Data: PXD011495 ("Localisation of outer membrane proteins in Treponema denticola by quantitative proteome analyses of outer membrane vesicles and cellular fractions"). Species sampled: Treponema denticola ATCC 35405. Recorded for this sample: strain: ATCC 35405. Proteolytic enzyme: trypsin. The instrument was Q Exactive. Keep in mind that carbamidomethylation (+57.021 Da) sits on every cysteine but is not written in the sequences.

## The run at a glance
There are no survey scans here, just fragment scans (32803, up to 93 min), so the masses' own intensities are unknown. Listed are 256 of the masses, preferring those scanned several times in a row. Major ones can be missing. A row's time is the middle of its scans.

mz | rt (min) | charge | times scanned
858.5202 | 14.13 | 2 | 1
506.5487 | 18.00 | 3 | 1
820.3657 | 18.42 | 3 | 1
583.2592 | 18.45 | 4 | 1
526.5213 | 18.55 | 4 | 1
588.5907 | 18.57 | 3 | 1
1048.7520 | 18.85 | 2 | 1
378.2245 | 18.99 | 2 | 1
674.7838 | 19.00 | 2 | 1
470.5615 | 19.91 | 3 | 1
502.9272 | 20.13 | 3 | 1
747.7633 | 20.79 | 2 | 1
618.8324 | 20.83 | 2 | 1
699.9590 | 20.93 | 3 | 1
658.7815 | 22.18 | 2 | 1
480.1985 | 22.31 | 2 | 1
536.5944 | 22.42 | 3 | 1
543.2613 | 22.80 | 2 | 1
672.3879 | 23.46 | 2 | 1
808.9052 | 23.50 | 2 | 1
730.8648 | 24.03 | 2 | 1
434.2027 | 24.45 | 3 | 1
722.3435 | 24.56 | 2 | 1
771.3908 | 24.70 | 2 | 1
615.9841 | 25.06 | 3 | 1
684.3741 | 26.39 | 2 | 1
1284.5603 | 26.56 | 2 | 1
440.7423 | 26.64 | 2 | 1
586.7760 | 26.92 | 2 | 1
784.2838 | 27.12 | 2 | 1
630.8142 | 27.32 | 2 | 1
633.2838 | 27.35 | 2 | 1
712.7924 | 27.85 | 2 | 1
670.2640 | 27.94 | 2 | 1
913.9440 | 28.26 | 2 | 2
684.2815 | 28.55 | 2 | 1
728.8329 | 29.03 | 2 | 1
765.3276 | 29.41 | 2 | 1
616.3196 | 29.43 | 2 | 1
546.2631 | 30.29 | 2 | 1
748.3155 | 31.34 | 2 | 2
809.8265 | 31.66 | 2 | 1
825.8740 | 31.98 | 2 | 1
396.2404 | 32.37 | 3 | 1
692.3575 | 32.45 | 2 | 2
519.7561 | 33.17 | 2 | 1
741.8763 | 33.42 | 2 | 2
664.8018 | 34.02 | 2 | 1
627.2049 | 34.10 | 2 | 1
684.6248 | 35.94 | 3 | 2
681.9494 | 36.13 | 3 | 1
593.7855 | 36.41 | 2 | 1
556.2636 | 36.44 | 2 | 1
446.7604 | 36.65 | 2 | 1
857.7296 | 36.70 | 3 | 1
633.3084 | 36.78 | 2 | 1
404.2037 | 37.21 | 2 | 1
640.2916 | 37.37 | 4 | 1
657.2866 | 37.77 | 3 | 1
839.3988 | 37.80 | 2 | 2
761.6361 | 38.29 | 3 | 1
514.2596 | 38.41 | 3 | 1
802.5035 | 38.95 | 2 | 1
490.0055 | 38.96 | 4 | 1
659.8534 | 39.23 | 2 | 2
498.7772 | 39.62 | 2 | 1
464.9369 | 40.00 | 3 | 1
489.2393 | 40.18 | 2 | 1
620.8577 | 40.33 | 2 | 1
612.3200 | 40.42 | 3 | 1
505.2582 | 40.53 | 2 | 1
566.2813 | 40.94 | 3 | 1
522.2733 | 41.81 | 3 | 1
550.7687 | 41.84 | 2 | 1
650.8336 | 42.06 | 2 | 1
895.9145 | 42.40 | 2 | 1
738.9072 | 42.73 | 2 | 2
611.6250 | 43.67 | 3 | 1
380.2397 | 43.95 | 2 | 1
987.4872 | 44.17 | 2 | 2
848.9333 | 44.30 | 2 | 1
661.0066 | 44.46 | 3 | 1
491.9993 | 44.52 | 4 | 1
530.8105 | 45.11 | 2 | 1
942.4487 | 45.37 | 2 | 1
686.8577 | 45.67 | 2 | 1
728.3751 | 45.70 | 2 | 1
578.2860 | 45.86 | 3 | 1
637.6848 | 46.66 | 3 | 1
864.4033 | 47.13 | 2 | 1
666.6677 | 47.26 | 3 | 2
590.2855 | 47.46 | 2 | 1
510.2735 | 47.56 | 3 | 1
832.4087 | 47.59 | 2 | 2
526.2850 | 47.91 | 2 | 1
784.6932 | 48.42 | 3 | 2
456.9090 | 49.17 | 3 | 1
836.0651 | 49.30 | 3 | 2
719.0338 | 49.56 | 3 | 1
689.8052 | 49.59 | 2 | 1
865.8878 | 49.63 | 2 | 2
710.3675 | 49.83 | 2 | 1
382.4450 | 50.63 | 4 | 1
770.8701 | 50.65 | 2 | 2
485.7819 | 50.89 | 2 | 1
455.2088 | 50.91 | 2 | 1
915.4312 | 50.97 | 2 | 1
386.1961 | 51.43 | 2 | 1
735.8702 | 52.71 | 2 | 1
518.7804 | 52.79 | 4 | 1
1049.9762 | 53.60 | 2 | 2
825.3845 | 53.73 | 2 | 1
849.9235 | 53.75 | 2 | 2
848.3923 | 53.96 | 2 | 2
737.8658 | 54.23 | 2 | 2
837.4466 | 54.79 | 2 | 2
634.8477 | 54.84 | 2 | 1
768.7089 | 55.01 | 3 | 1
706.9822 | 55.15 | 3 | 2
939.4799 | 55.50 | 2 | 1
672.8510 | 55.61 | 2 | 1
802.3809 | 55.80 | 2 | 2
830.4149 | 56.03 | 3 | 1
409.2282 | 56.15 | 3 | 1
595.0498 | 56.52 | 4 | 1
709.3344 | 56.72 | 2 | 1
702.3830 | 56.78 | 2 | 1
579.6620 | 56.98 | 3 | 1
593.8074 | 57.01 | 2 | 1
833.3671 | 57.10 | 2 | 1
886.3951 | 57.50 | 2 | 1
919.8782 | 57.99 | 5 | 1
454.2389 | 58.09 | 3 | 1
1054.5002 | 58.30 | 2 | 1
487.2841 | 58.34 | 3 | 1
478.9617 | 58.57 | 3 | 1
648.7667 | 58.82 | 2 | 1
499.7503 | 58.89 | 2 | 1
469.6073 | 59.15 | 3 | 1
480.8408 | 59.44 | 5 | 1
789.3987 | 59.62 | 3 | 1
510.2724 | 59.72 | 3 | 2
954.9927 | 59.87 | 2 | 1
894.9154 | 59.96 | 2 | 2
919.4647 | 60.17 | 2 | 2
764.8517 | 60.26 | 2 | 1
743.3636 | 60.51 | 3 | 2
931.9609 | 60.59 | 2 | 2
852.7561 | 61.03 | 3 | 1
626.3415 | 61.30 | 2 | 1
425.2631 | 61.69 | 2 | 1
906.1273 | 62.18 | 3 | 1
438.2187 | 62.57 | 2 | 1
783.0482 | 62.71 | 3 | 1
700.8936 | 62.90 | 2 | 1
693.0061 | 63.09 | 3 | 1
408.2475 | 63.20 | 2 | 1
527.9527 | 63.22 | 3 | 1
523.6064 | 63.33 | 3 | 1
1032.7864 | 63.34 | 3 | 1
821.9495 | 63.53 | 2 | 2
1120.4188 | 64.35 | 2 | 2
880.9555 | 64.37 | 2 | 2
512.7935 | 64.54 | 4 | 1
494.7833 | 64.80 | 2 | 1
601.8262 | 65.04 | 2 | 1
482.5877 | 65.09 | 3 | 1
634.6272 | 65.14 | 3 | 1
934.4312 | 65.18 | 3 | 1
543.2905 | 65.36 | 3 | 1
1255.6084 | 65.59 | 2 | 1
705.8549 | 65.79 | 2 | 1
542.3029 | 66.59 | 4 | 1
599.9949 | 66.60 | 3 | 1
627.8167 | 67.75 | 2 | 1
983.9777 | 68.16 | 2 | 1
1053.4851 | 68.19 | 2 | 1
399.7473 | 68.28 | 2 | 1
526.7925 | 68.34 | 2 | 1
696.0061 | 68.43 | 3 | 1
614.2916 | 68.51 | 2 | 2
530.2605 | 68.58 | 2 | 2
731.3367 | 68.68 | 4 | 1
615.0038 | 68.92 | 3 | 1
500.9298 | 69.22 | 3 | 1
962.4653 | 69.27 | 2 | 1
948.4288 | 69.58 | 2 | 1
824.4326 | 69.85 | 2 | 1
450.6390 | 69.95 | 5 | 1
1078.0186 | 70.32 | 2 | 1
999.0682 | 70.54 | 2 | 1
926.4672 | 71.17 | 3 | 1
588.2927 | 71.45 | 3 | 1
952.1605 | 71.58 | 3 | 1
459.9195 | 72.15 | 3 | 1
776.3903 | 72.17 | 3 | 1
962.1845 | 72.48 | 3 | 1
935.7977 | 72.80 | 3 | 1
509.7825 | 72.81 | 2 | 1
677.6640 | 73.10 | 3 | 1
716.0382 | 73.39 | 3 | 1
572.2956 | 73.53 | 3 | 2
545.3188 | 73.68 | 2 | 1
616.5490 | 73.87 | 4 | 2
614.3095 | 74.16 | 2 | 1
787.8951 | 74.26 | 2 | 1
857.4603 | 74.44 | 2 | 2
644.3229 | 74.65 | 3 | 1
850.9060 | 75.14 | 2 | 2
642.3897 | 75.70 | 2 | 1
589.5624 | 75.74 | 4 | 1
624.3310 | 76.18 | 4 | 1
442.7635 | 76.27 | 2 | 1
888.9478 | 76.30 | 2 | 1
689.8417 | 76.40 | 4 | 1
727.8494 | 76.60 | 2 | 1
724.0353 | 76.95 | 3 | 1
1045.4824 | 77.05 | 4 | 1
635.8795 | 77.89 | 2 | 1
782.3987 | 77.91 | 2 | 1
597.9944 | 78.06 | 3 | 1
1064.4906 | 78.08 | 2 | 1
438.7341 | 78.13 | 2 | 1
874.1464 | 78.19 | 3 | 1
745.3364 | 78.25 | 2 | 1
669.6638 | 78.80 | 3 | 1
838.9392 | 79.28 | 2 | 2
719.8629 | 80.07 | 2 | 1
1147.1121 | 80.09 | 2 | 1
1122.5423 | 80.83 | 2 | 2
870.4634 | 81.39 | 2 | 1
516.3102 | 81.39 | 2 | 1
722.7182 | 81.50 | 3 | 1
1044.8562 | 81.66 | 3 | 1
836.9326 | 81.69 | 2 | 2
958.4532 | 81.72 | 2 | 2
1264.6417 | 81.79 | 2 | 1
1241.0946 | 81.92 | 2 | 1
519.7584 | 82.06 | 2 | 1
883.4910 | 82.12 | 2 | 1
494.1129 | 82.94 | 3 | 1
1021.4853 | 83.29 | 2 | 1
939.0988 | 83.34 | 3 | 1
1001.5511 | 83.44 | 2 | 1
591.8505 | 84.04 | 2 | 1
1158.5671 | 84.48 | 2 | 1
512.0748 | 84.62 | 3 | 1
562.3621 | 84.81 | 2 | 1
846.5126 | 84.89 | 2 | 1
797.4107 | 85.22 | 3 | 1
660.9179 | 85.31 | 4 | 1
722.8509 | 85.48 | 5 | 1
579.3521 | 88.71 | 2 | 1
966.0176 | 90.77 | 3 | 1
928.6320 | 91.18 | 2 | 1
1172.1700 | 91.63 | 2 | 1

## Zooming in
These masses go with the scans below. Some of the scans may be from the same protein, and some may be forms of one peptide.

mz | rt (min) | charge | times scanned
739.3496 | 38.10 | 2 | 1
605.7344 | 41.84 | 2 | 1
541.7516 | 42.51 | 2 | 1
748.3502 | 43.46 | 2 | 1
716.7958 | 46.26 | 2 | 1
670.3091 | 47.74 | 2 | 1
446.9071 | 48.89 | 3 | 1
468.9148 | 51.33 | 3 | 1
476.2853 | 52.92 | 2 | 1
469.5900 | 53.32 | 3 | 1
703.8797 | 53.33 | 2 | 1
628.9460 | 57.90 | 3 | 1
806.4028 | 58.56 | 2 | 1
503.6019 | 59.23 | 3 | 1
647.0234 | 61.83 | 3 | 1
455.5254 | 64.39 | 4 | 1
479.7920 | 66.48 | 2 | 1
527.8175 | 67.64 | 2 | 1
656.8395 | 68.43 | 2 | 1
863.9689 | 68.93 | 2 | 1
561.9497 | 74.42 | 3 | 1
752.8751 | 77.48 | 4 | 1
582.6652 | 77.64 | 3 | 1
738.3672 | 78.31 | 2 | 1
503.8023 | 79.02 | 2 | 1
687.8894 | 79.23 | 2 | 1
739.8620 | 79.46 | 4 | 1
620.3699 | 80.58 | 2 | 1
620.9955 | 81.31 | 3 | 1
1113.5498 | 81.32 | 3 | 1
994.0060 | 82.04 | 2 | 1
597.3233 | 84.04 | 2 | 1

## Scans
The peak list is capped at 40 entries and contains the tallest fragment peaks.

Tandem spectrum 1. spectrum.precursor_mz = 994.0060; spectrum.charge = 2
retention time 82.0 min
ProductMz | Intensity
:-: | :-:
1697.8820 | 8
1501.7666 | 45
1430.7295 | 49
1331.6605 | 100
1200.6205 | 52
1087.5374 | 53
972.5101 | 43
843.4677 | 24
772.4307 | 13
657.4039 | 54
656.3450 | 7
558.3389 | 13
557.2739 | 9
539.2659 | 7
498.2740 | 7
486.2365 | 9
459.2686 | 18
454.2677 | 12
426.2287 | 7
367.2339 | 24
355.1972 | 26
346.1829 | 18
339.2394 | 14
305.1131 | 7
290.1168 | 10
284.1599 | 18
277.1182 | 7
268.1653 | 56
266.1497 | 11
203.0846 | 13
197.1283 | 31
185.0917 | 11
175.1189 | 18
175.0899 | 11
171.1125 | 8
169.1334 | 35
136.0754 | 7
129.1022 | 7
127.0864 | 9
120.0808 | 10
What each peak is: {"y1 +R": 175.1189, "y3 +GN": 346.1829, "y4 +L": 459.2686, "y5 +V": 558.3389, "y6 +V": 657.4039, "y7 +D": 772.4307, "y8 +A": 843.4677, "y9 +E": 972.5101, "y10 +D": 1087.5374, "y11 +I": 1200.6205, "y12 +M": 1331.6605, "y13 +V": 1430.7295, "y14 +A": 1501.7666, "y16 +PV": 1697.8820, "b2 +AM": 203.0846, "b3 +S": 290.1168, "b5 +PV": 486.2365, "b6 +A": 557.2739, "b7 +V": 656.3450, "b6-H2O": 539.2659, "a2": 175.0899, "int PV-CO": 169.1334, "int VA": 171.1125, "int SP": 185.0917, "int PV": 197.1283, "int SPV-H2O": 266.1497, "int PVA": 268.1653, "int SPV": 284.1599, "int SPVA": 355.1972, "int PVAV": 367.2339, "int PVAVM": 498.2740}
Top hit: AMSPVAVMIDEADVVLGNR
Reliability: very strong

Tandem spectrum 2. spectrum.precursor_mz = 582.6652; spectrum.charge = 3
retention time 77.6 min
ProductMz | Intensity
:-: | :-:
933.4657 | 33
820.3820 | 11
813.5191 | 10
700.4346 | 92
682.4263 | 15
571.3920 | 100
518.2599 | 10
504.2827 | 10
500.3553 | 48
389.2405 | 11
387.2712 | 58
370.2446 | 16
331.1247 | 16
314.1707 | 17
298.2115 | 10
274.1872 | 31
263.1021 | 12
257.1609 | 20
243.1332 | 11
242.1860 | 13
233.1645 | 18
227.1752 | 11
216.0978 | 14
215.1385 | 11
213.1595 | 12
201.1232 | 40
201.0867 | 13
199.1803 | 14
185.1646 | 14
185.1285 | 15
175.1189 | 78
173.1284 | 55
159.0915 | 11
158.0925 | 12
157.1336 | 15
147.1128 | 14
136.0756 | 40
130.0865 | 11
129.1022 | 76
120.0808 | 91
What each peak is: {"y1 +R": 175.1189, "y2 +V": 274.1872, "y3 +L": 387.2712, "y4 +I": 500.3553, "y5 +A": 571.3920, "y6 +E": 700.4346, "y7 +I": 813.5191, "b2 +IK": 242.1860, "b4 +FD": 504.2827, "b9": 933.4657, "y1-NH3": 158.0925, "y2-NH3": 257.1609, "y3-NH3": 370.2446, "y6-H2O": 682.4263, "int AI-CO": 157.1336, "int AI": 185.1285, "int LV-CO": 185.1646, "int IL-CO": 199.1803, "int EA": 201.0867, "int LV": 213.1595, "int IE-CO": 215.1385, "int SGA": 216.0978, "int IL": 227.1752, "int IE": 243.1332, "int FD": 263.1021, "int AIL": 298.2115, "int IEA": 314.1707, "int SGAD": 331.1247, "F immonium": 120.0808}
Top hit: IKFDVSGADIEAILVR
Reliability: very strong

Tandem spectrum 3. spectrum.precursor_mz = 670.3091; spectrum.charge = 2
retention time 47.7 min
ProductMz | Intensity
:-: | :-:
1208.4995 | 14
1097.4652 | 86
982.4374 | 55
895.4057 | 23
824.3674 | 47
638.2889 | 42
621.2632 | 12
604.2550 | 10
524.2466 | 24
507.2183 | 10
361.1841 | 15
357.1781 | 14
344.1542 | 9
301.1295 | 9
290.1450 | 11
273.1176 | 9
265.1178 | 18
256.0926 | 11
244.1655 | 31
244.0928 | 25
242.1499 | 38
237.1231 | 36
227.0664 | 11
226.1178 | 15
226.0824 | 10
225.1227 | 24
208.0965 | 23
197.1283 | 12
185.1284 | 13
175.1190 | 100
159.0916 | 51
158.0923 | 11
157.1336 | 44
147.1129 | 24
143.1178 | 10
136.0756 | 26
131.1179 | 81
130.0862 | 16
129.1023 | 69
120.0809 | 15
What each peak is: {"y1 +R": 175.1190, "y2 +D": 290.1450, "y3 +A": 361.1841, "y4 +Y": 524.2466, "y5 +N": 638.2889, "y6 +W": 824.3674, "y7 +A": 895.4057, "y8 +S": 982.4374, "y9 +D": 1097.4652, "b2 +LQ": 242.1499, "b3 +D": 357.1781, "y1-NH3": 158.0923, "y2-NH3": 273.1176, "y3-NH3": 344.1542, "y4-NH3": 507.2183, "y5-NH3": 621.2632, "y10-NH3": 1208.4995, "y10-H2O 2+": 604.2550, "b2-NH3": 225.1227, "int QD": 244.0928, "int WN": 301.1295, "Y immonium": 136.0756, "W immonium": 159.0916}
Top hit: LQDSAWNYADR isolated at M+1
Reliability: very strong

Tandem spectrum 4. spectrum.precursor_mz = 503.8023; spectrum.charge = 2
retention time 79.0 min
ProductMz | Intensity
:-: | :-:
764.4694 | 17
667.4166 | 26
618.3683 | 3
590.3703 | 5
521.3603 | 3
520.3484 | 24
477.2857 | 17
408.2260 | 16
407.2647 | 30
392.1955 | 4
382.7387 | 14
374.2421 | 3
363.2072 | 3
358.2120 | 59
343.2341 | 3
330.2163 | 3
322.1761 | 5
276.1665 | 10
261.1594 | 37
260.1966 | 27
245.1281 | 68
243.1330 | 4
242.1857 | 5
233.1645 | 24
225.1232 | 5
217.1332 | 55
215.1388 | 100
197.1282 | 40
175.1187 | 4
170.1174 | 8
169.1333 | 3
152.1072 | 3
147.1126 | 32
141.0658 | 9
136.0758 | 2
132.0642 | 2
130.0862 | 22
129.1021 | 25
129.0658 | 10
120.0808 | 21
What each peak is: {"y1 +K": 147.1126, "y2 +L": 260.1966, "y3 +F": 407.2647, "y4 +L": 520.3484, "y5 +F": 667.4166, "y6 +P": 764.4694, "y6 2+": 382.7387, "b2 +EL": 243.1330, "y1-H2O": 129.1021, "y1-NH3": 130.0862, "y2-H2O": 242.1857, "b2-H2O": 225.1232, "b3-H2O": 322.1761, "a2": 215.1388, "int PF-CO": 217.1332, "int FL-CO": 233.1645, "int PF": 245.1281, "int FL": 261.1594, "int LPF": 358.2120, "int LFL": 374.2421, "int FLF": 408.2260, "int PFLFL": 618.3683, "F immonium": 120.0808}
Top hit: ELPFLFLK
Reliability: very strong

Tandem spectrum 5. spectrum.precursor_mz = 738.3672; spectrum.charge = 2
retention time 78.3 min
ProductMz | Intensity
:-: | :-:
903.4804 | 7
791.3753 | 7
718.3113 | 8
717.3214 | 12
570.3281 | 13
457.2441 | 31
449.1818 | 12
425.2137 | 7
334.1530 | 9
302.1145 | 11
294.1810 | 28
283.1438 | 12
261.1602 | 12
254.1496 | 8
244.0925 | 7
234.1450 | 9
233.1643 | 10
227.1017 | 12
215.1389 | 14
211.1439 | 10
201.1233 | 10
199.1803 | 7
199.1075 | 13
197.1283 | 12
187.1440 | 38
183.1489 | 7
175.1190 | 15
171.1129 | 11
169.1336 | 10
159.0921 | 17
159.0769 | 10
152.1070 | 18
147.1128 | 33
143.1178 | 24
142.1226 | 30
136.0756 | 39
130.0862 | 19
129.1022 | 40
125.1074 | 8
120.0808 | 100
What each peak is: {"y1 +K": 147.1128, "y2 +F": 294.1810, "y3 +Y": 457.2441, "y4 +I": 570.3281, "y6 +WF": 903.4804, "b2 +LT": 215.1389, "y1-H2O": 129.1022, "y1-NH3": 130.0862, "b2-H2O": 197.1283, "b3-H2O": 254.1496, "a2": 187.1440, "int TG": 159.0769, "int FI-CO": 233.1643, "int GGE": 244.0925, "int FI": 261.1602, "int DW": 302.1145, "int WF": 334.1530, "int DWF": 449.1818, "F immonium": 120.0808, "Y immonium": 136.0756, "W immonium": 159.0921}
Top hit: LTGGEDWFIYFK
Reliability: strong

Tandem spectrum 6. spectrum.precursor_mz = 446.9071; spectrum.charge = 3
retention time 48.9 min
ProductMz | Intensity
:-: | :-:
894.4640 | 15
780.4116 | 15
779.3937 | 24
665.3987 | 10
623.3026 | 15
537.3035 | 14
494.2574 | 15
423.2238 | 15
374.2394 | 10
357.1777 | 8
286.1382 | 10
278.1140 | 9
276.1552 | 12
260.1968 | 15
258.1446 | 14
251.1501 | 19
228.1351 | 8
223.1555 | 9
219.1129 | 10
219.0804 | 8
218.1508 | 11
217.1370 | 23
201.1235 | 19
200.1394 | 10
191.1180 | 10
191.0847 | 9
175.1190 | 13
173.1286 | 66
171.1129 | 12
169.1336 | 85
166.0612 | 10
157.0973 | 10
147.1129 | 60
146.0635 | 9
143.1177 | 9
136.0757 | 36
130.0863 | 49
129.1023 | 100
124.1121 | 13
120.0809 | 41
What each peak is: {"y1 +K": 147.1129, "y2 +L": 260.1968, "y3 +N": 374.2394, "y4 +Y": 537.3035, "y5 +K": 665.3987, "y7 +ND": 894.4640, "y1-H2O": 129.1023, "y1-NH3": 130.0863, "a2": 217.1370, "Y immonium": 136.0757}
Top hit: LMSLNDKYNLK
Reliability: very strong
Looks chimeric with: LGVEAFEK/2 at m/z 446.74, with b2 171.1129, y2 276.1552, y3 423.2238, y4 494.2574, y5 623.3026, y7 779.3937

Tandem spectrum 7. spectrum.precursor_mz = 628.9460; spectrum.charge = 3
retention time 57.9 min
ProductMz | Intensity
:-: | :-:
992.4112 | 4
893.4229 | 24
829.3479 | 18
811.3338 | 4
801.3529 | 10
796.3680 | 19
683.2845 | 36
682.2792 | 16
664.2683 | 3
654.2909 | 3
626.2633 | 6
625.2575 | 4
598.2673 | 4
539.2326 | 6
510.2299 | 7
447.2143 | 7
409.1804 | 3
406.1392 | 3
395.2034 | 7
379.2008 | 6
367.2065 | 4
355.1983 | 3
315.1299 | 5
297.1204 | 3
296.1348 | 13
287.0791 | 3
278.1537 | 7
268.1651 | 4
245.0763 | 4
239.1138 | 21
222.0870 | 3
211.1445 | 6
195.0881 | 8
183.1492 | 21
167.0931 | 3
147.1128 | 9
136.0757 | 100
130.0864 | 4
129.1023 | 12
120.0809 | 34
What each peak is: nothing assigned
Top hit: no confident match

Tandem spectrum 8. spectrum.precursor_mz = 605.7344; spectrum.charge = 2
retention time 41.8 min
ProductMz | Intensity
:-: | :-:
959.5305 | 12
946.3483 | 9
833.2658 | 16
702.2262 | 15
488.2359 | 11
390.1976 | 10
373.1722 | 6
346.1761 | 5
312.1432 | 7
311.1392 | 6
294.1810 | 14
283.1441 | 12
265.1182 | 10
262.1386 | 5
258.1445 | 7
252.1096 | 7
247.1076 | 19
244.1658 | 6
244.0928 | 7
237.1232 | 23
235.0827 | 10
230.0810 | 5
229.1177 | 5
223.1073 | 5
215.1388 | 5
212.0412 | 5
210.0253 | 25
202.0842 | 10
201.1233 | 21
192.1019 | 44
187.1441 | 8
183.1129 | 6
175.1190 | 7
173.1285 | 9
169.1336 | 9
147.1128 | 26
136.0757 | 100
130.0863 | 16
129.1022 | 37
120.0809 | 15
What each peak is: nothing assigned
Top hit: not identified

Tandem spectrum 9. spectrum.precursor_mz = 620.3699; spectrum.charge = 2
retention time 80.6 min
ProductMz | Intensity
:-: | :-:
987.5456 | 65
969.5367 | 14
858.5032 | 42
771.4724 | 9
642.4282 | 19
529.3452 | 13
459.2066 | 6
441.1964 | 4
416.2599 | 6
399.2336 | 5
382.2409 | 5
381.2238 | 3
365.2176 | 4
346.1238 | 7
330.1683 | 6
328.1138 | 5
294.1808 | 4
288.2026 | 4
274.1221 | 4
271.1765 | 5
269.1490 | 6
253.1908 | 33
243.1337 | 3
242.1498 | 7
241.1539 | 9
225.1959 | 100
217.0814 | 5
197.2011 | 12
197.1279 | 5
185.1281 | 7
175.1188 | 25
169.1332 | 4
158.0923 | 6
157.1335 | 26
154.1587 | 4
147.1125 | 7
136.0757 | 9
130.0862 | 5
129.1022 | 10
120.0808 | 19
What each peak is: nothing assigned
Top hit: not identified

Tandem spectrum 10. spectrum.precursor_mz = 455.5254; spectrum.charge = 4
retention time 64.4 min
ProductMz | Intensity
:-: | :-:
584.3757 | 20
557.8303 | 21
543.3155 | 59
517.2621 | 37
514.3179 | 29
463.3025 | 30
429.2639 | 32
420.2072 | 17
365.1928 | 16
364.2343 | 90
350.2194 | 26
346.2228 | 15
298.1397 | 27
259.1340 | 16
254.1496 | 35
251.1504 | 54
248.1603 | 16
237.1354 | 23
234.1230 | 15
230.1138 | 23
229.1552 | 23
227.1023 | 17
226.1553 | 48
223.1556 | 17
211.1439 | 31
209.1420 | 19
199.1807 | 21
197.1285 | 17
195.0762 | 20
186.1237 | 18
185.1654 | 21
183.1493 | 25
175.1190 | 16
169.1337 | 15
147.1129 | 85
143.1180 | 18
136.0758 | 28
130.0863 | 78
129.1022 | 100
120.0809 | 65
What each peak is: {"y1 +K": 147.1129, "y2 +T": 248.1603, "y8 2+": 429.2639, "y10 2+ +GL": 514.3179, "y11 2+ +S": 557.8303, "b3 +LLH": 364.2343, "b4 +V": 463.3025, "y1-H2O": 129.1022, "y1-NH3": 130.0863, "b3-H2O": 346.2228, "a2": 199.1807, "int PVG": 254.1496, "int LHV": 350.2194}
Top hit: LLHVLESGLIRPVGSTK
Reliability: strong

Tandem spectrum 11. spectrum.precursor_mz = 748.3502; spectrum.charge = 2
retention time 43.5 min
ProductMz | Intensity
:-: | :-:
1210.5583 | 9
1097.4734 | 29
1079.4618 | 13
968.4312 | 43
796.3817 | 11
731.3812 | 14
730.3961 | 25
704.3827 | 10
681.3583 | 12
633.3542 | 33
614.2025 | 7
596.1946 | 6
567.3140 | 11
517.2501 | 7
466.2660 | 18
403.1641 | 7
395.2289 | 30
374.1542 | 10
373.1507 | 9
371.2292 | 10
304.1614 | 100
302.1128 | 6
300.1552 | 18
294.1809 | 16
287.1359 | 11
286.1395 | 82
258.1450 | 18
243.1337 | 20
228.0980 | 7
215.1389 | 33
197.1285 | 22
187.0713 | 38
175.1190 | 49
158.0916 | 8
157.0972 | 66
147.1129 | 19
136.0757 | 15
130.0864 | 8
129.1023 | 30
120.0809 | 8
What each peak is: {"y1 +K": 147.1129, "y2 +F": 294.1809, "y3 +T": 395.2289, "y4 +A": 466.2660, "y5 +T": 567.3140, "y6 +N": 681.3583, "y7 +D": 796.3817, "y9 +GD": 968.4312, "y10 +E": 1097.4734, "y11 +I": 1210.5583, "b2 +VG": 157.0972, "b3 +E": 286.1395, "y1-NH3": 130.0864, "y10-H2O": 1079.4618, "a2": 129.1023, "a3": 258.1450, "int GE": 187.0713, "int EI-CO": 215.1389, "int EI": 243.1337, "int NTA": 287.1359, "int GEI": 300.1552, "F immonium": 120.0809}
Top hit: VGEIEGDDNTATFK
Reliability: very strong

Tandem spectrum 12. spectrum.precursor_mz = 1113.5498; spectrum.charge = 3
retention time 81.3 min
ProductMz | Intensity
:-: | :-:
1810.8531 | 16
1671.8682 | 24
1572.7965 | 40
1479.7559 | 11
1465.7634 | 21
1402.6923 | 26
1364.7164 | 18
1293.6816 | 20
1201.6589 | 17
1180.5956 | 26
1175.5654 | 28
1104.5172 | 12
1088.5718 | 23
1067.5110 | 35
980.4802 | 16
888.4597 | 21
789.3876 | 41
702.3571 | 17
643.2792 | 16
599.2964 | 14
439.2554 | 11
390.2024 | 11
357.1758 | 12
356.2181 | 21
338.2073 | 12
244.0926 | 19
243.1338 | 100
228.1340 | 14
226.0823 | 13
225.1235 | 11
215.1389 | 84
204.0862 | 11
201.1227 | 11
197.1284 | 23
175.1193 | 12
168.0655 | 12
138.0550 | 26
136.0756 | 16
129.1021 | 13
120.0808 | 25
What each peak is: {"y3 2+ +FVK": 197.1284, "y6 +GHD": 702.3571, "y7 +S": 789.3876, "y8 +V": 888.4597, "y10 +SL": 1088.5718, "y11 +L": 1201.6589, "y13 +YD": 1479.7559, "y16 +DTD": 1810.8531, "b2 +EI": 243.1338, "b3 +I": 356.2181, "b5 +EN": 599.2964, "y1-H2O": 129.1021, "b2-H2O": 225.1235, "b3-H2O": 338.2073, "a2": 215.1389, "int LS": 201.1227, "int EN-H2O": 226.0823, "int GGL": 228.1340, "int EN": 244.0926, "int IEN": 357.1758, "int LEF": 390.2024, "F immonium": 120.0808, "Y immonium": 136.0756}
Top hit: EIIENEAGGLLEFIDTDYDLSLVSGHDFVK
Reliability: strong

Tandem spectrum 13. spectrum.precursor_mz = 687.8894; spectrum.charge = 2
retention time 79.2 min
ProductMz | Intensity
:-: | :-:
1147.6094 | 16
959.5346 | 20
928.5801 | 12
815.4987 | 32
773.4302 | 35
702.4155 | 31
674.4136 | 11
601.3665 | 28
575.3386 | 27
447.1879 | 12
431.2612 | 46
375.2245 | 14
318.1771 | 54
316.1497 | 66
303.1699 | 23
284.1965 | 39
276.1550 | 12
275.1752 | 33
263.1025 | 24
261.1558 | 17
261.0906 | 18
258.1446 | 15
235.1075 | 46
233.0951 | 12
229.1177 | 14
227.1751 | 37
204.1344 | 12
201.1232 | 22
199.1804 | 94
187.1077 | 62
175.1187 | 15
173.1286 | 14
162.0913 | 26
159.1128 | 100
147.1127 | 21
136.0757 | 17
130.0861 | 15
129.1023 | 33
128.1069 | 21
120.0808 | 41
What each peak is: {"y1 +K": 147.1127, "y2 +G": 204.1344, "y3 +G": 261.1558, "y4 +G": 318.1771, "y5 +L": 431.2612, "y7 +GI": 601.3665, "y8 +T": 702.4155, "y9 +L": 815.4987, "y10 +I": 928.5801, "b2 +SV": 187.1077, "b3 +E": 316.1497, "b4 +M": 447.1879, "y1-H2O": 129.1023, "y1-NH3": 130.0861, "a2": 159.1128, "int IL-CO": 199.1804, "int VE-CO": 201.1232, "int IL": 227.1751, "int VE": 229.1177, "int EM-CO": 233.0951, "int EM": 261.0906, "int GIL": 284.1965}
Top hit: SVEMILTGILGGGK
Reliability: very strong

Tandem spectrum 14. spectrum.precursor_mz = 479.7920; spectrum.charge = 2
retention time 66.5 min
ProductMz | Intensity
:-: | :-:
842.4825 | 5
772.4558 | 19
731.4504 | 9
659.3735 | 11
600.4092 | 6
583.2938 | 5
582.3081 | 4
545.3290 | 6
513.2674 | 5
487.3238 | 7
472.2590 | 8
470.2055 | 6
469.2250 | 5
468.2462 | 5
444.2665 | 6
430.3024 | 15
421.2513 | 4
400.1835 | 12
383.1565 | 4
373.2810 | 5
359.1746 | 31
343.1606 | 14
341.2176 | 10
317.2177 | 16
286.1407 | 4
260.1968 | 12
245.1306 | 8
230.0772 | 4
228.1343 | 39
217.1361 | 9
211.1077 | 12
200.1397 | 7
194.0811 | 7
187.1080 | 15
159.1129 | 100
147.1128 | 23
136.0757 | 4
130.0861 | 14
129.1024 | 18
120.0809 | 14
What each peak is: {"y1 +K": 147.1128, "y2 +L": 260.1968, "y3 +L": 373.2810, "y4 +N": 487.3238, "y5 +I": 600.4092, "y6 +M": 731.4504, "b2 +VQ": 228.1343, "b3 +M": 359.1746, "b4 +I": 472.2590, "y1-H2O": 129.1024, "y1-NH3": 130.0861, "y7-NH3": 842.4825, "b2-NH3": 211.1077, "a2": 200.1397, "a4": 444.2665, "int INL": 341.2176}
Top hit: VQMINLLK
Reliability: very strong
Looks chimeric with: SVLNDLGIK/2 at m/z 479.78, with b2 187.1080, y3 317.2177, y4 430.3024, y5 545.3290, y6 659.3735, y7 772.4558

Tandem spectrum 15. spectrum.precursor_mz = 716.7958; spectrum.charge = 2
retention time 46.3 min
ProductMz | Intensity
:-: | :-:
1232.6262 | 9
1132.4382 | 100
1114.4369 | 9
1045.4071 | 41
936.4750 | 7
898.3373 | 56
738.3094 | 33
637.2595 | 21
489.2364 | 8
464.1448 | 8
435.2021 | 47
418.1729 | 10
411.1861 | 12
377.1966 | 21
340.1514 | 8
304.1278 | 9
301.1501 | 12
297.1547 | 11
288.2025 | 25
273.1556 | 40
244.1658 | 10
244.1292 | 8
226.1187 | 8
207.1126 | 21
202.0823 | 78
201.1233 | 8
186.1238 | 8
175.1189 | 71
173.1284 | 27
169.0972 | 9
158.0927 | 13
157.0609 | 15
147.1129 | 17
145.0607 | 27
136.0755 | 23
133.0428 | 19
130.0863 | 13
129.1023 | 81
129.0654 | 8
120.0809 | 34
What each peak is: {"y1 +R": 175.1189, "y3 +ME": 435.2021, "y5 +SD": 637.2595, "y6 +T": 738.3094, "y7 +C": 898.3373, "y8 +F": 1045.4071, "y9 +S": 1132.4382, "b2 +SG": 145.0607, "b3 +G": 202.0823, "b4 +V": 301.1501, "y1-NH3": 158.0927, "y3-NH3": 418.1729, "y9-H2O": 1114.4369, "a4": 273.1556, "int GVS-H2O": 226.1187, "int GVS": 244.1292, "int CTSD": 464.1448, "F immonium": 120.0809, "C(cam) immonium": 133.0428}
Top hit: SGGVSFCTSDMER
Reliability: very strong

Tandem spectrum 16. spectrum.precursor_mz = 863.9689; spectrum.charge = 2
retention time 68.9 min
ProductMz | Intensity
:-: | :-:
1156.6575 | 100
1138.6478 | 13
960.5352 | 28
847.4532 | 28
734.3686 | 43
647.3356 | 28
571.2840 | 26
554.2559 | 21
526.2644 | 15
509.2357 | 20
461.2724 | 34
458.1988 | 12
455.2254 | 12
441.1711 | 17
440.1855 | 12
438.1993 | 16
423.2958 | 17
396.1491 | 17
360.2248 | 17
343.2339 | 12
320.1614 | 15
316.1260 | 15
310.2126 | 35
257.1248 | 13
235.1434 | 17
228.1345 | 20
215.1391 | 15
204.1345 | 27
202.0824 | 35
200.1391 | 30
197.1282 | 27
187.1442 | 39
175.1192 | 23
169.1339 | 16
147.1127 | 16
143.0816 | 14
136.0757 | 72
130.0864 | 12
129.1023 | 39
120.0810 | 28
What each peak is: {"y1 +K": 147.1127, "y2 +G": 204.1345, "y4 +GV": 360.2248, "y5 +T": 461.2724, "y7 +GE": 647.3356, "y8 +S": 734.3686, "y9 +L": 847.4532, "y10 +L": 960.5352, "y12 +PV": 1156.6575, "b2 +AA": 143.0816, "b3 +N": 257.1248, "b5 +SN": 458.1988, "b6 +L": 571.2840, "y1-H2O": 129.1023, "y1-NH3": 130.0864, "y12-H2O": 1138.6478, "b5-H2O": 440.1855, "b5-NH3": 441.1711, "b6-NH3": 554.2559, "int PV-CO": 169.1339, "int PV": 197.1282, "int NL-CO": 200.1391, "int NS": 202.0824, "int NL": 228.1345, "int LPV": 310.2126, "int NSN": 316.1260, "int LPVL": 423.2958}
Top hit: AANSNLPVLLSGETGVGK
Reliability: very strong

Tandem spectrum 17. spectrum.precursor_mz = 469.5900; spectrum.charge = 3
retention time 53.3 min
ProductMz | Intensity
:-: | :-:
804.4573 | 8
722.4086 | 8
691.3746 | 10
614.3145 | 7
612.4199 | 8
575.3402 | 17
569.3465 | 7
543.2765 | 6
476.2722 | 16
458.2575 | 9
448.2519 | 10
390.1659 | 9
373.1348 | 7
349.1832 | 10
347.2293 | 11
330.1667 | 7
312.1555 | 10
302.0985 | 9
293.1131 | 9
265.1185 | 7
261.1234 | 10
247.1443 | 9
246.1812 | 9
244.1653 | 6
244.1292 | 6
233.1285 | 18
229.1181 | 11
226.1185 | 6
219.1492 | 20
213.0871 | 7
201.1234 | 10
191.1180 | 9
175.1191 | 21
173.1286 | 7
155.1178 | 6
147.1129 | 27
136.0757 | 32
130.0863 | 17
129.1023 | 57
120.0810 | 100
What each peak is: {"y1 +K": 147.1129, "y2 +V": 246.1812, "y3 +T": 347.2293, "y4 +E": 476.2722, "y5 +V": 575.3402, "y6 +F": 722.4086, "b5": 543.2765, "b6 +A": 614.3145, "y1-H2O": 129.1023, "y1-NH3": 130.0863, "y4-H2O": 458.2575, "int DDA": 302.0985, "int VET-H2O": 312.1555, "int VET": 330.1667, "int DDAA": 373.1348, "F immonium": 120.0810}
Top hit: LKDDAAAFVETVK
Reliability: very strong

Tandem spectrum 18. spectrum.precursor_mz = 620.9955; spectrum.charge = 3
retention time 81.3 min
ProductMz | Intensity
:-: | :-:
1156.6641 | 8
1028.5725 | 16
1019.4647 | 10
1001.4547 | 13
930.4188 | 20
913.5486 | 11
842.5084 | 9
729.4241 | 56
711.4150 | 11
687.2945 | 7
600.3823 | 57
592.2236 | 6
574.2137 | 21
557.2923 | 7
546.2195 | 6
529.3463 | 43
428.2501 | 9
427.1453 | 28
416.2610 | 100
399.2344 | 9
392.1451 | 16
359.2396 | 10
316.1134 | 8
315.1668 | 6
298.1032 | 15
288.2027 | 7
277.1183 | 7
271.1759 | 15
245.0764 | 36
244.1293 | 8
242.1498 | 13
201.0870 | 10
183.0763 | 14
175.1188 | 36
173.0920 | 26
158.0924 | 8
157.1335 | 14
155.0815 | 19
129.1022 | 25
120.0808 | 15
What each peak is: {"y1 +R": 175.1188, "y2 +I": 288.2027, "y3 +A": 359.2396, "y4 +G": 416.2610, "y5 +L": 529.3463, "y6 +A": 600.3823, "y7 +E": 729.4241, "y8 +I": 842.5084, "y9 +A": 913.5486, "y10 +D": 1028.5725, "y11 +K": 1156.6641, "b2 +EA": 201.0870, "b3 +D": 316.1134, "b5 +EF": 592.2236, "b9": 1019.4647, "y1-NH3": 158.0924, "y2-NH3": 271.1759, "y4-NH3": 399.2344, "y7-H2O": 711.4150, "b2-H2O": 183.0763, "b3-H2O": 298.1032, "b4-H2O": 427.1453, "b5-H2O": 574.2137, "b6-H2O": 687.2945, "b8-H2O": 930.4188, "b9-H2O": 1001.4547, "a2": 173.0920, "int ALG": 242.1498, "int KD": 244.1293, "int DE": 245.0764, "int EF": 277.1183, "int KDA": 315.1668, "int DEF": 392.1451, "int IKDA": 428.2501, "F immonium": 120.0808}
Top hit: EADEFIKDAIEALGAIR
Reliability: very strong

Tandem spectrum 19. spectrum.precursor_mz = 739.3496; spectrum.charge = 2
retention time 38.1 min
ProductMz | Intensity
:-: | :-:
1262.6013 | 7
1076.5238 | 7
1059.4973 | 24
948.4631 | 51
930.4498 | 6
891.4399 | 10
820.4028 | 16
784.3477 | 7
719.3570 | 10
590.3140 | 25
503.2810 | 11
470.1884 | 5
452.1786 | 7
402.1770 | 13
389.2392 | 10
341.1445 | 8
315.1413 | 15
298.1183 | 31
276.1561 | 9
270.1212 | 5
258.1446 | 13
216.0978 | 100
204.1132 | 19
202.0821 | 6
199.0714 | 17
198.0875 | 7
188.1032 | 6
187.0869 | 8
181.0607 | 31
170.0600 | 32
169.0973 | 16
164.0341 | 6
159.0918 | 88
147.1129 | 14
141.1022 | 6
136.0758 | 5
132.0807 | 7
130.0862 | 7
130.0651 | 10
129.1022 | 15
What each peak is: {"y1 +K": 147.1129, "y2 +E": 276.1561, "y3 +L": 389.2392, "y4 +N": 503.2810, "y5 +S": 590.3140, "y6 +E": 719.3570, "y7 +T": 820.4028, "y8 +A": 891.4399, "y9 +G": 948.4631, "y10 +Q": 1076.5238, "y11 +W": 1262.6013, "b2 +SQ": 216.0978, "b3 +W": 402.1770, "y1-H2O": 129.1022, "y1-NH3": 130.0862, "y2-H2O": 258.1446, "y9-H2O": 930.4498, "y10-NH3": 1059.4973, "b2-H2O": 198.0875, "b2-NH3": 199.0714, "a2": 188.1032, "int SN": 202.0821, "W immonium": 159.0918}
Top hit: SQWQGATESNLEK
Reliability: very strong

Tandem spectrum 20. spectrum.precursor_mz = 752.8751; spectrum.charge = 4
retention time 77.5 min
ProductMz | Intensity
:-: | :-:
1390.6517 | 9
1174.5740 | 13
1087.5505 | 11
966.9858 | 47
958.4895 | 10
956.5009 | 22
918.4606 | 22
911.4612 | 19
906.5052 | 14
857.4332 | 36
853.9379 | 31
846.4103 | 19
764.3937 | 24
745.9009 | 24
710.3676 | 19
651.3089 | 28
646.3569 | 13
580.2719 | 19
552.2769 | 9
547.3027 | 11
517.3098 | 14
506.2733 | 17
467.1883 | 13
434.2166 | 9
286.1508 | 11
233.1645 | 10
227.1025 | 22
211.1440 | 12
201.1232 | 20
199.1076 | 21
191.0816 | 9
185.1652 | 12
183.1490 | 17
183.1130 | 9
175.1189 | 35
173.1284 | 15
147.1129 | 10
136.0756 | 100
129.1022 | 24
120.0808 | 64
What each peak is: {"y1 +R": 175.1189, "y4 +TLQ": 517.3098, "y5 +E": 646.3569, "y7 +LF": 906.5052, "y12 2+": 745.9009, "y14 2+ +TD": 853.9379, "y15 2+ +E": 918.4606, "y16 2+ +P": 966.9858, "b4": 467.1883, "b5 +L": 580.2719, "b6 +A": 651.3089, "b7 +L": 764.3937, "b8 +F": 911.4612, "y2-NH3": 286.1508, "a5": 552.2769, "int PE-CO": 199.1076, "int PE": 227.1025, "F immonium": 120.0808, "Y immonium": 136.0756}
Top hit: AEEHLALFYPETDAERLDLFETLQR isolated at M+2
Reliability: very strong

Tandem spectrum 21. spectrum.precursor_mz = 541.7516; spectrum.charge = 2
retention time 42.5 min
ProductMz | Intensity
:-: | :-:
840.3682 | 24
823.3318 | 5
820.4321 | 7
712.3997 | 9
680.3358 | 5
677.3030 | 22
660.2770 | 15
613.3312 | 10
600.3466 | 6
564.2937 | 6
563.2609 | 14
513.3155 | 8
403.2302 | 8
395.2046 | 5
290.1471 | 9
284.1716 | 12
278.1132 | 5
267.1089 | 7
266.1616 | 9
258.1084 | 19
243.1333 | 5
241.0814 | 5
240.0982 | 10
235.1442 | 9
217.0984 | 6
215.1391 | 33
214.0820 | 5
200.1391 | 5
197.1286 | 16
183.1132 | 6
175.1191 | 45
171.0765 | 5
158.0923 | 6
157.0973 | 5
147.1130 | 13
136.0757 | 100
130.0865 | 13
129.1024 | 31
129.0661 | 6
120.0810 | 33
What each peak is: {"y1 +R": 175.1191, "y2 +D": 290.1471, "y3 +L": 403.2302, "y4 +C": 563.2609, "y5 +N": 677.3030, "y6 +Y": 840.3682, "b2 +EL": 243.1333, "y1-NH3": 158.0923, "y5-NH3": 660.2770, "a2": 215.1391, "int YN": 278.1132, "Y immonium": 136.0757}
Top hit: ELYNCLDR
Reliability: very strong

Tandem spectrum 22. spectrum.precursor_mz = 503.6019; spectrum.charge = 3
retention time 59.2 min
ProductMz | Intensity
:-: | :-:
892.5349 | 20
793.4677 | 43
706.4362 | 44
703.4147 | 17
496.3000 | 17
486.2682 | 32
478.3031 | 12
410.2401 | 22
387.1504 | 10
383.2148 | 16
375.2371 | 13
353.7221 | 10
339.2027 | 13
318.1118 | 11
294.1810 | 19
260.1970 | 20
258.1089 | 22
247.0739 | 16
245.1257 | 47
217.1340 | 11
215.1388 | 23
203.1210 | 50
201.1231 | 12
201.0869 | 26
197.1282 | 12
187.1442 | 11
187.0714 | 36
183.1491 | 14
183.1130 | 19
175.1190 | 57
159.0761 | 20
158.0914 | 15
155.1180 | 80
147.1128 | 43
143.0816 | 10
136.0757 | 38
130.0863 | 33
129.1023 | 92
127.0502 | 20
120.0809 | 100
What each peak is: {"y1 +R": 175.1190, "y3 +HA": 383.2148, "y4 +L": 496.3000, "y6 +PL": 706.4362, "y6 2+": 353.7221, "y7 +S": 793.4677, "y8 +V": 892.5349, "y1-NH3": 158.0914, "a2": 203.1210, "int DAA": 258.1089, "int MDA": 318.1118, "int DAAE": 387.1504}
Top hit: VMDAAEVSPLLHAR
Reliability: strong

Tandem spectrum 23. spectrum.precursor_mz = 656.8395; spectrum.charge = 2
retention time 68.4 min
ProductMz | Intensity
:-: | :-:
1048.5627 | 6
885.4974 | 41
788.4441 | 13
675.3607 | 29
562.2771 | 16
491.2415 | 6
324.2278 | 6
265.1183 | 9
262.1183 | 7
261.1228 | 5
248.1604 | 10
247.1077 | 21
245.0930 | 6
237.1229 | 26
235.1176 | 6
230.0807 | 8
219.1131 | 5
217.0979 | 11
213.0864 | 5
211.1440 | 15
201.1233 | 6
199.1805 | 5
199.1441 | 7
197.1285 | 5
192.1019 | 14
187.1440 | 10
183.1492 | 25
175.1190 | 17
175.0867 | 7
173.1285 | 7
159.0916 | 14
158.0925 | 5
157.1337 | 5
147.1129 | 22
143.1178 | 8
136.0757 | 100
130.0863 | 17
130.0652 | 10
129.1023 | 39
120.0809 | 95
What each peak is: {"y1 +R": 175.1190, "y4 +CVG": 491.2415, "y5 +A": 562.2771, "y6 +L": 675.3607, "y7 +I": 788.4441, "y8 +P": 885.4974, "y9 +Y": 1048.5627, "b2 +YT": 265.1183, "y1-NH3": 158.0925, "b2-H2O": 247.1077, "a2": 237.1229, "int PI-CO": 183.1492, "int PI": 211.1440, "int YP": 261.1228, "int PIL": 324.2278, "Y immonium": 136.0757}
Top hit: YTYPILACVGR
Reliability: very strong

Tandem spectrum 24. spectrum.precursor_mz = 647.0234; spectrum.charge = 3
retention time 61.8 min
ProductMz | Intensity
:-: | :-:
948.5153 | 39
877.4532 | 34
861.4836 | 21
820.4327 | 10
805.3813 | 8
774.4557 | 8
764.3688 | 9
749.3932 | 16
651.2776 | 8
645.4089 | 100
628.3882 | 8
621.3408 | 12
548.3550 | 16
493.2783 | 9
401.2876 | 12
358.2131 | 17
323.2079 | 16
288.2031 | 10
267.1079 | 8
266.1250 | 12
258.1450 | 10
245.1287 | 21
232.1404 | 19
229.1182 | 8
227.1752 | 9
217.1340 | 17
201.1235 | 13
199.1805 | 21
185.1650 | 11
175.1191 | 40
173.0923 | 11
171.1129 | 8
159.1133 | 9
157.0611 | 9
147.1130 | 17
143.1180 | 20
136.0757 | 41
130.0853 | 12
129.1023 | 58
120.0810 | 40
What each peak is: {"y1 +R": 175.1191, "y2 +I": 288.2031, "y3 +L": 401.2876, "y4 +F": 548.3550, "y5 +P": 645.4089, "y5 2+": 323.2079, "y6 +E": 774.4557, "y7 +S": 861.4836, "y8 +S": 948.5153, "b2 +II": 227.1752, "b4 +EH": 493.2783, "b5 +Q": 621.3408, "b6 +Q": 749.3932, "b7 +A": 820.4327, "b8 +G": 877.4532, "y5-NH3": 628.3882, "a2": 199.1805, "int GI-CO": 143.1180, "int GI": 171.1129, "int IS": 201.1235, "int PF-CO": 217.1340, "int PF": 245.1287, "int GIS": 258.1450, "int HQ": 266.1250, "int EH": 267.1079, "int PFL": 358.2131, "F immonium": 120.0810}
Top hit: IIEHQQAGISSEPFLIR isolated at M+1
Reliability: very strong

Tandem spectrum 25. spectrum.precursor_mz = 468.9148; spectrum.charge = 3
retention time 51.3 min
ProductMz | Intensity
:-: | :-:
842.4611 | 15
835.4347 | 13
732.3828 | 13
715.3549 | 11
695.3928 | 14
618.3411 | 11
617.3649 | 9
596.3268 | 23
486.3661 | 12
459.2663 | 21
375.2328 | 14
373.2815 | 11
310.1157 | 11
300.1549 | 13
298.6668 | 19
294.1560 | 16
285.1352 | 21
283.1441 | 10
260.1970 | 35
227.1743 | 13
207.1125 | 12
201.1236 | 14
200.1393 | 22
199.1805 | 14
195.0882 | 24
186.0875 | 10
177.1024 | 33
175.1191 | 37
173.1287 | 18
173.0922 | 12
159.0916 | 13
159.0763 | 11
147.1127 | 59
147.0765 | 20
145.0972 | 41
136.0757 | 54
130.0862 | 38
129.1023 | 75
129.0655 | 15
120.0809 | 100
What each peak is: {"y1 +R": 175.1191, "y4 +GNI": 459.2663, "y5 +H": 596.3268, "y5 2+": 298.6668, "y6 +V": 695.3928, "y7 +F": 842.4611, "b2 +TA": 173.0922, "a2": 145.0972, "int VHG": 294.1560, "F immonium": 120.0809, "Y immonium": 136.0757}
Top hit: TANLYFVHGNIR
Reliability: moderate

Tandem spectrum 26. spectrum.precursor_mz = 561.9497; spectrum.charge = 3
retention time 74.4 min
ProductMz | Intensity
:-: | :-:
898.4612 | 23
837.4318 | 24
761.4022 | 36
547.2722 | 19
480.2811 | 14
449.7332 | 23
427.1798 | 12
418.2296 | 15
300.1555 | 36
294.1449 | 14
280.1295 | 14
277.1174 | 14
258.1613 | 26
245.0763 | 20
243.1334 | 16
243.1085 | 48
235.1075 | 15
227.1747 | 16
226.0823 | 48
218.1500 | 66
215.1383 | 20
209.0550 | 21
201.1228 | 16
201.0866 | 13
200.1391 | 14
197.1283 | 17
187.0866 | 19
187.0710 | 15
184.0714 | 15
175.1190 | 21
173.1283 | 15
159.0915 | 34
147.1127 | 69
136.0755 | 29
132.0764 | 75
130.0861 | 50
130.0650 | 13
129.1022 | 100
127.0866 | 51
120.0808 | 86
What each peak is: {"y1 +K": 147.1127, "y2 +A": 218.1500, "y4 +AE": 418.2296, "y5 +E": 547.2722, "y7 +TI": 761.4022, "y8 +H": 898.4612, "y8 2+": 449.7332, "b2 +NQ": 243.1085, "y1-H2O": 129.1022, "y1-NH3": 130.0861, "y2-H2O": 200.1391, "y2-NH3": 201.1228, "b2-NH3": 226.0823, "int IEG": 300.1555}
Top hit: NQIEGLMHTIEAEAK
Reliability: very strong

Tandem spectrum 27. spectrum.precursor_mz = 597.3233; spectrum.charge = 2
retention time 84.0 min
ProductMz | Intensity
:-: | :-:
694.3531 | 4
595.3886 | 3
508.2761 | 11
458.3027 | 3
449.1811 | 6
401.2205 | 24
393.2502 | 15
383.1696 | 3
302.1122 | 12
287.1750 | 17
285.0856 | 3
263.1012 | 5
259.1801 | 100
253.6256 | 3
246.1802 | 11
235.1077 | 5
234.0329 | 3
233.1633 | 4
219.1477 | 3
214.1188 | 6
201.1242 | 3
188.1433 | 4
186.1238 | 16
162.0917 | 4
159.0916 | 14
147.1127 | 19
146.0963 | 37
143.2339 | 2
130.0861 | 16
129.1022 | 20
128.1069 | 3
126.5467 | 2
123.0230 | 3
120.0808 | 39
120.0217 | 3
What each peak is: nothing assigned
Top hit: none found

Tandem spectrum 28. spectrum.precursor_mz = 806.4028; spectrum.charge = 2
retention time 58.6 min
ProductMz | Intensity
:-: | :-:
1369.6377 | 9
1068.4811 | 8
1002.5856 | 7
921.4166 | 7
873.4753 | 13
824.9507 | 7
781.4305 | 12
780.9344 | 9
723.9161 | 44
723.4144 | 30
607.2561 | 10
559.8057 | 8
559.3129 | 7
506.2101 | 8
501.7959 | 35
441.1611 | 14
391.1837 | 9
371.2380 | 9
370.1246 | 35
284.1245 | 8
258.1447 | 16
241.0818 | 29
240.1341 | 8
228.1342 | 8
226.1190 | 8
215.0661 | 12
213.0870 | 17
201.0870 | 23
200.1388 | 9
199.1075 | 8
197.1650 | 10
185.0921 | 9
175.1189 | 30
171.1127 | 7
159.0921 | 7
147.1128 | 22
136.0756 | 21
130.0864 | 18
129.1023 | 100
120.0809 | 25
What each peak is: {"y1 +K": 147.1128, "y3 +DE": 391.1837, "y4 +D": 506.2101, "y5 +T": 607.2561, "y8 +SNL": 921.4166, "y9 +F": 1068.4811, "y1-H2O": 129.1023, "y1-NH3": 130.0864, "y2-H2O": 258.1447, "F immonium": 120.0809}
Top hit: KIDSVFSNLTDDEK isolated at M+1
Reliability: very strong

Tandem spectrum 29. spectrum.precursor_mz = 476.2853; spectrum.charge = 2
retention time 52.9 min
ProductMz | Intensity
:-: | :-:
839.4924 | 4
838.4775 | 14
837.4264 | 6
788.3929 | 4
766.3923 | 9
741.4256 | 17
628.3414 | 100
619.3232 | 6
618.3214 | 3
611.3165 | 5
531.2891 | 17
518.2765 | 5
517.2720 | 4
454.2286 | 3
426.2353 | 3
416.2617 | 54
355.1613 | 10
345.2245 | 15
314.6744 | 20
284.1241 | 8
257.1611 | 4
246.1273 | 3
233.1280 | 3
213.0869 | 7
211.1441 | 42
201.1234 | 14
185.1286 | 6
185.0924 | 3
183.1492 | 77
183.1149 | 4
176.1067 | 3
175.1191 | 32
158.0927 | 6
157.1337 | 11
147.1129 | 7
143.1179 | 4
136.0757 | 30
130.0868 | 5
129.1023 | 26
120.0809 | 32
What each peak is: {"y1 +R": 175.1191, "y3 +AV": 345.2245, "y4 +A": 416.2617, "y5 +D": 531.2891, "y6 +P": 628.3414, "y6 2+": 314.6744, "y7 +L": 741.4256, "y8 +P": 838.4775, "b2 +IP": 211.1441, "y1-NH3": 158.0927, "y2-NH3": 257.1611, "y6-NH3": 611.3165, "a2": 183.1492, "int PD-CO": 185.0924, "int PD": 213.0869, "int PDA": 284.1241, "int PDAA": 355.1613, "int PDAAV": 454.2286}
Top hit: IPLPDAAVR
Reliability: very strong

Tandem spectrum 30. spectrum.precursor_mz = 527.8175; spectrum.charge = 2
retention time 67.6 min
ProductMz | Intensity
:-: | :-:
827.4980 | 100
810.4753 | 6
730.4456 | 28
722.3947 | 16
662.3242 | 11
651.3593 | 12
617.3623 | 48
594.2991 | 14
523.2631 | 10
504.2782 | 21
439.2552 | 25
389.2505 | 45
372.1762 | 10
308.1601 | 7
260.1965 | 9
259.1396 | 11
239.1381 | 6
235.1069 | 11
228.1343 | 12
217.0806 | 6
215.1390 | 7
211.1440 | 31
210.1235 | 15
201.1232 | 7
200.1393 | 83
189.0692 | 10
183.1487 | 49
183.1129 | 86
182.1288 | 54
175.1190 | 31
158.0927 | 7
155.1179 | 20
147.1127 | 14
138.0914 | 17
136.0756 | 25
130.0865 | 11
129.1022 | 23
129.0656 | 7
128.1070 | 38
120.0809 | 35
What each peak is: {"y1 +R": 175.1190, "y3 +IT": 389.2505, "y4 +D": 504.2782, "y5 +L": 617.3623, "y6 +L": 730.4456, "y7 +P": 827.4980, "b2 +QV": 228.1343, "y1-NH3": 158.0927, "y2-NH3": 259.1396, "y7-NH3": 810.4753, "b2-H2O": 210.1235, "b3-NH3": 308.1601, "a2": 200.1393, "int PL-CO": 183.1487, "int PL": 211.1440, "int IT": 215.1390, "int PLLD": 439.2552}
Top hit: QVPLLDITR
Reliability: very strong

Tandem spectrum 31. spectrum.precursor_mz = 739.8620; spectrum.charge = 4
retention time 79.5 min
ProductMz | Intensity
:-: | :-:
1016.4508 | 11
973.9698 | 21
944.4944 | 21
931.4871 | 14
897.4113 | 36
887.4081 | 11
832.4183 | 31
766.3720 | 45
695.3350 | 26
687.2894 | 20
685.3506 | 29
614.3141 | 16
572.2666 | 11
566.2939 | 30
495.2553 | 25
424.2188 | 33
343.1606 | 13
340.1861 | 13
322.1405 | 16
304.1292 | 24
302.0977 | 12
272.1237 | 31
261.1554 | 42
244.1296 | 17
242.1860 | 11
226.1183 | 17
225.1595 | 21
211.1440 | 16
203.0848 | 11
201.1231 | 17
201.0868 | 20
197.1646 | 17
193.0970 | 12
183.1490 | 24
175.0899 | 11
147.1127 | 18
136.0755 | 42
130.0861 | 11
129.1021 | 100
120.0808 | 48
What each peak is: {"y1 +K": 147.1127, "y2 +N": 261.1554, "y3 +Y": 424.2188, "y4 +A": 495.2553, "y5 +A": 566.2939, "y6 +E": 695.3350, "y7 +A": 766.3720, "y8 +M": 897.4113, "b2 +LK": 242.1860, "b6": 614.3141, "b7 +A": 685.3506, "b8 +F": 832.4183, "b9 +V": 931.4871, "b18 2+": 973.9698, "y1-H2O": 129.1021, "y1-NH3": 130.0861, "y2-NH3": 244.1296, "b2-NH3": 225.1595, "b3-NH3": 340.1861, "int MA-CO": 175.0899, "int AE": 201.0868, "int TV": 201.1231, "int MA": 203.0848, "int AEA": 272.1237, "int DDA": 302.0977, "int AEAA": 343.1606, "F immonium": 120.0808, "Y immonium": 136.0755}
Top hit: LKDDAAAFVETVKEDAQDIMAEAAYNK
Reliability: very strong

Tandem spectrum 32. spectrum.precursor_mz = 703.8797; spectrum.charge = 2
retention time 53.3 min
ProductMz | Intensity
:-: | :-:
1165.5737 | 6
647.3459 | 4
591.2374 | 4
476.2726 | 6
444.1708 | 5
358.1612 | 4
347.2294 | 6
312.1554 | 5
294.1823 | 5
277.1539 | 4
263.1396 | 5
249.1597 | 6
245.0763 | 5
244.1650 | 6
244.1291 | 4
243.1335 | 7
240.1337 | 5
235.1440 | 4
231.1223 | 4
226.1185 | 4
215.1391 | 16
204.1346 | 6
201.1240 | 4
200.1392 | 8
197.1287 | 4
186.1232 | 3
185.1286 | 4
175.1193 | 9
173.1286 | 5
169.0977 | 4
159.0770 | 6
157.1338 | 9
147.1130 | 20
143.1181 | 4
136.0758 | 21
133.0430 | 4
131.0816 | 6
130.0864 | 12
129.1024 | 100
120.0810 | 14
The same neutral mass as scan 17, in a different charge state and at about the same time. The peaks in common include scan 17's y1, y3 and y4.
What each peak is: {"y1 +K": 147.1130, "y3 +TV": 347.2294, "y4 +E": 476.2726, "y11": 1165.5737, "y1-H2O": 129.1024, "y1-NH3": 130.0864, "F immonium": 120.0810}
Top hit: LKDDAAAFVETVK
Reliability: strong

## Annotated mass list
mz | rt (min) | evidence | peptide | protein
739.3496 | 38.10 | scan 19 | SQWQGATESNLEK | Uncharacterized AAA domain-containing protein ycf46 (Q73N27)
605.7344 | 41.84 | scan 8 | not assigned | -
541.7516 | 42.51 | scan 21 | ELYNCLDR | Sigma-54-binding protein (Q73JI2)
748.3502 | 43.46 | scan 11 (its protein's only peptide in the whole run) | VGEIEGDDNTATFK | DUF4261 domain-containing protein (Q73QD0) (rests on one peptide)
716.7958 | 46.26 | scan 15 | SGGVSFCTSDMER | Uncharacterized AAA domain-containing protein ycf46 (Q73N27)
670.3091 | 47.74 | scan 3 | LQDSAWNYADR isolated at M+1 | Glycosyl transferase, group 1 family protein (Q73MS6)
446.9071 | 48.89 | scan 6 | LMSLNDKYNLK | Glycosyl transferase, group 1 family protein (Q73MS6)
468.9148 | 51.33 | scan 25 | TANLYFVHGNIR (uncertain) | Uncharacterized AAA domain-containing protein ycf46 (Q73N27), if the peptide is right
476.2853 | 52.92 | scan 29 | IPLPDAAVR | Uncharacterized AAA domain-containing protein ycf46 (Q73N27)
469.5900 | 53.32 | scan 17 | LKDDAAAFVETVK | DUF1490 domain-containing protein (Q73QH1)
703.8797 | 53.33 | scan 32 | LKDDAAAFVETVK | DUF1490 domain-containing protein (Q73QH1)
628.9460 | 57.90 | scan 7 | not assigned | -
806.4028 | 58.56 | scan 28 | KIDSVFSNLTDDEK isolated at M+1 | Uncharacterized protein (Q73IZ3)
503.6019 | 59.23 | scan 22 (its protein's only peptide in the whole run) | VMDAAEVSPLLHAR | truA (rests on one peptide)
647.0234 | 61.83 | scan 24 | IIEHQQAGISSEPFLIR isolated at M+1 | Uncharacterized protein (Q73IZ3)
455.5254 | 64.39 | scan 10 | LLHVLESGLIRPVGSTK | Sigma-54-binding protein (Q73JI2)
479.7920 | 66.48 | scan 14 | VQMINLLK | Uncharacterized protein (Q73IZ3)
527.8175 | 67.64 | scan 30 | QVPLLDITR | Uncharacterized protein (Q73IZ3)
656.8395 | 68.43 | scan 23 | YTYPILACVGR | Glycosyl transferase, group 1 family protein (Q73MS6)
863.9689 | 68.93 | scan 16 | AANSNLPVLLSGETGVGK | Sigma-54-binding protein (Q73JI2)
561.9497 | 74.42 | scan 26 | NQIEGLMHTIEAEAK | Uncharacterized protein (Q73IZ3)
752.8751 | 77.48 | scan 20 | AEEHLALFYPETDAERLDLFETLQR isolated at M+2 | Uncharacterized AAA domain-containing protein ycf46 (Q73N27)
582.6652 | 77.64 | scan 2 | IKFDVSGADIEAILVR | Uncharacterized AAA domain-containing protein ycf46 (Q73N27)
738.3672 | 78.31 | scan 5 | LTGGEDWFIYFK | Uncharacterized protein (Q73IZ3)
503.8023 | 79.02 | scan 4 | ELPFLFLK | Uncharacterized protein (Q73IZ3)
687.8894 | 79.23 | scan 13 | SVEMILTGILGGGK | Uncharacterized protein (Q73IZ3)
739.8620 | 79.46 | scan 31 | LKDDAAAFVETVKEDAQDIMAEAAYNK | DUF1490 domain-containing protein (Q73QH1)
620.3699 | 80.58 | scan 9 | not assigned | -
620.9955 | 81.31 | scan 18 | EADEFIKDAIEALGAIR | Uncharacterized protein (Q73IZ3)
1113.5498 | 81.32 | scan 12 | EIIENEAGGLLEFIDTDYDLSLVSGHDFVK | Uncharacterized AAA domain-containing protein ycf46 (Q73N27)
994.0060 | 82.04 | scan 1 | AMSPVAVMIDEADVVLGNR | Uncharacterized AAA domain-containing protein ycf46 (Q73N27)
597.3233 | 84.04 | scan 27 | not assigned | -

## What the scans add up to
- Scans 1, 2, 12, 15, 19, 20 and 29: 7 peptides of Uncharacterized AAA domain-containing protein ycf46 (TDE_1329, Q73N27). These scans cover residues 84-96, 211-219, 281-310, 365-377, 384-402, 453-477 and 495-510 of its 587 residues. Scan 25 may belong here too.
- Scans 3, 6 and 23: 3 peptides of Glycosyl transferase, group 1 family protein (TDE_1431, Q73MS6). These scans cover residues 158-179 and 229-239 of its 498 residues.
- Scans 4, 5, 13, 14, 18, 24, 26, 28 and 30: 9 peptides of Uncharacterized protein (TDE_2784, Q73IZ3). These scans cover residues 50-66, 185-198, 285-301, 306-314, 327-338, 363-370, 394-401, 480-494 and 506-519 of its 569 residues.
- Scans 10, 16 and 21: 3 peptides of Sigma-54-binding protein (TDE_2593, Q73JI2). These scans cover residues 159-176, 253-269 and 353-360 of its 378 residues.
- Scans 17, 31 and 32: 2 peptides of DUF1490 domain-containing protein (TDE_0472, Q73QH1). These scans cover residues 40-66 of its 72 residues.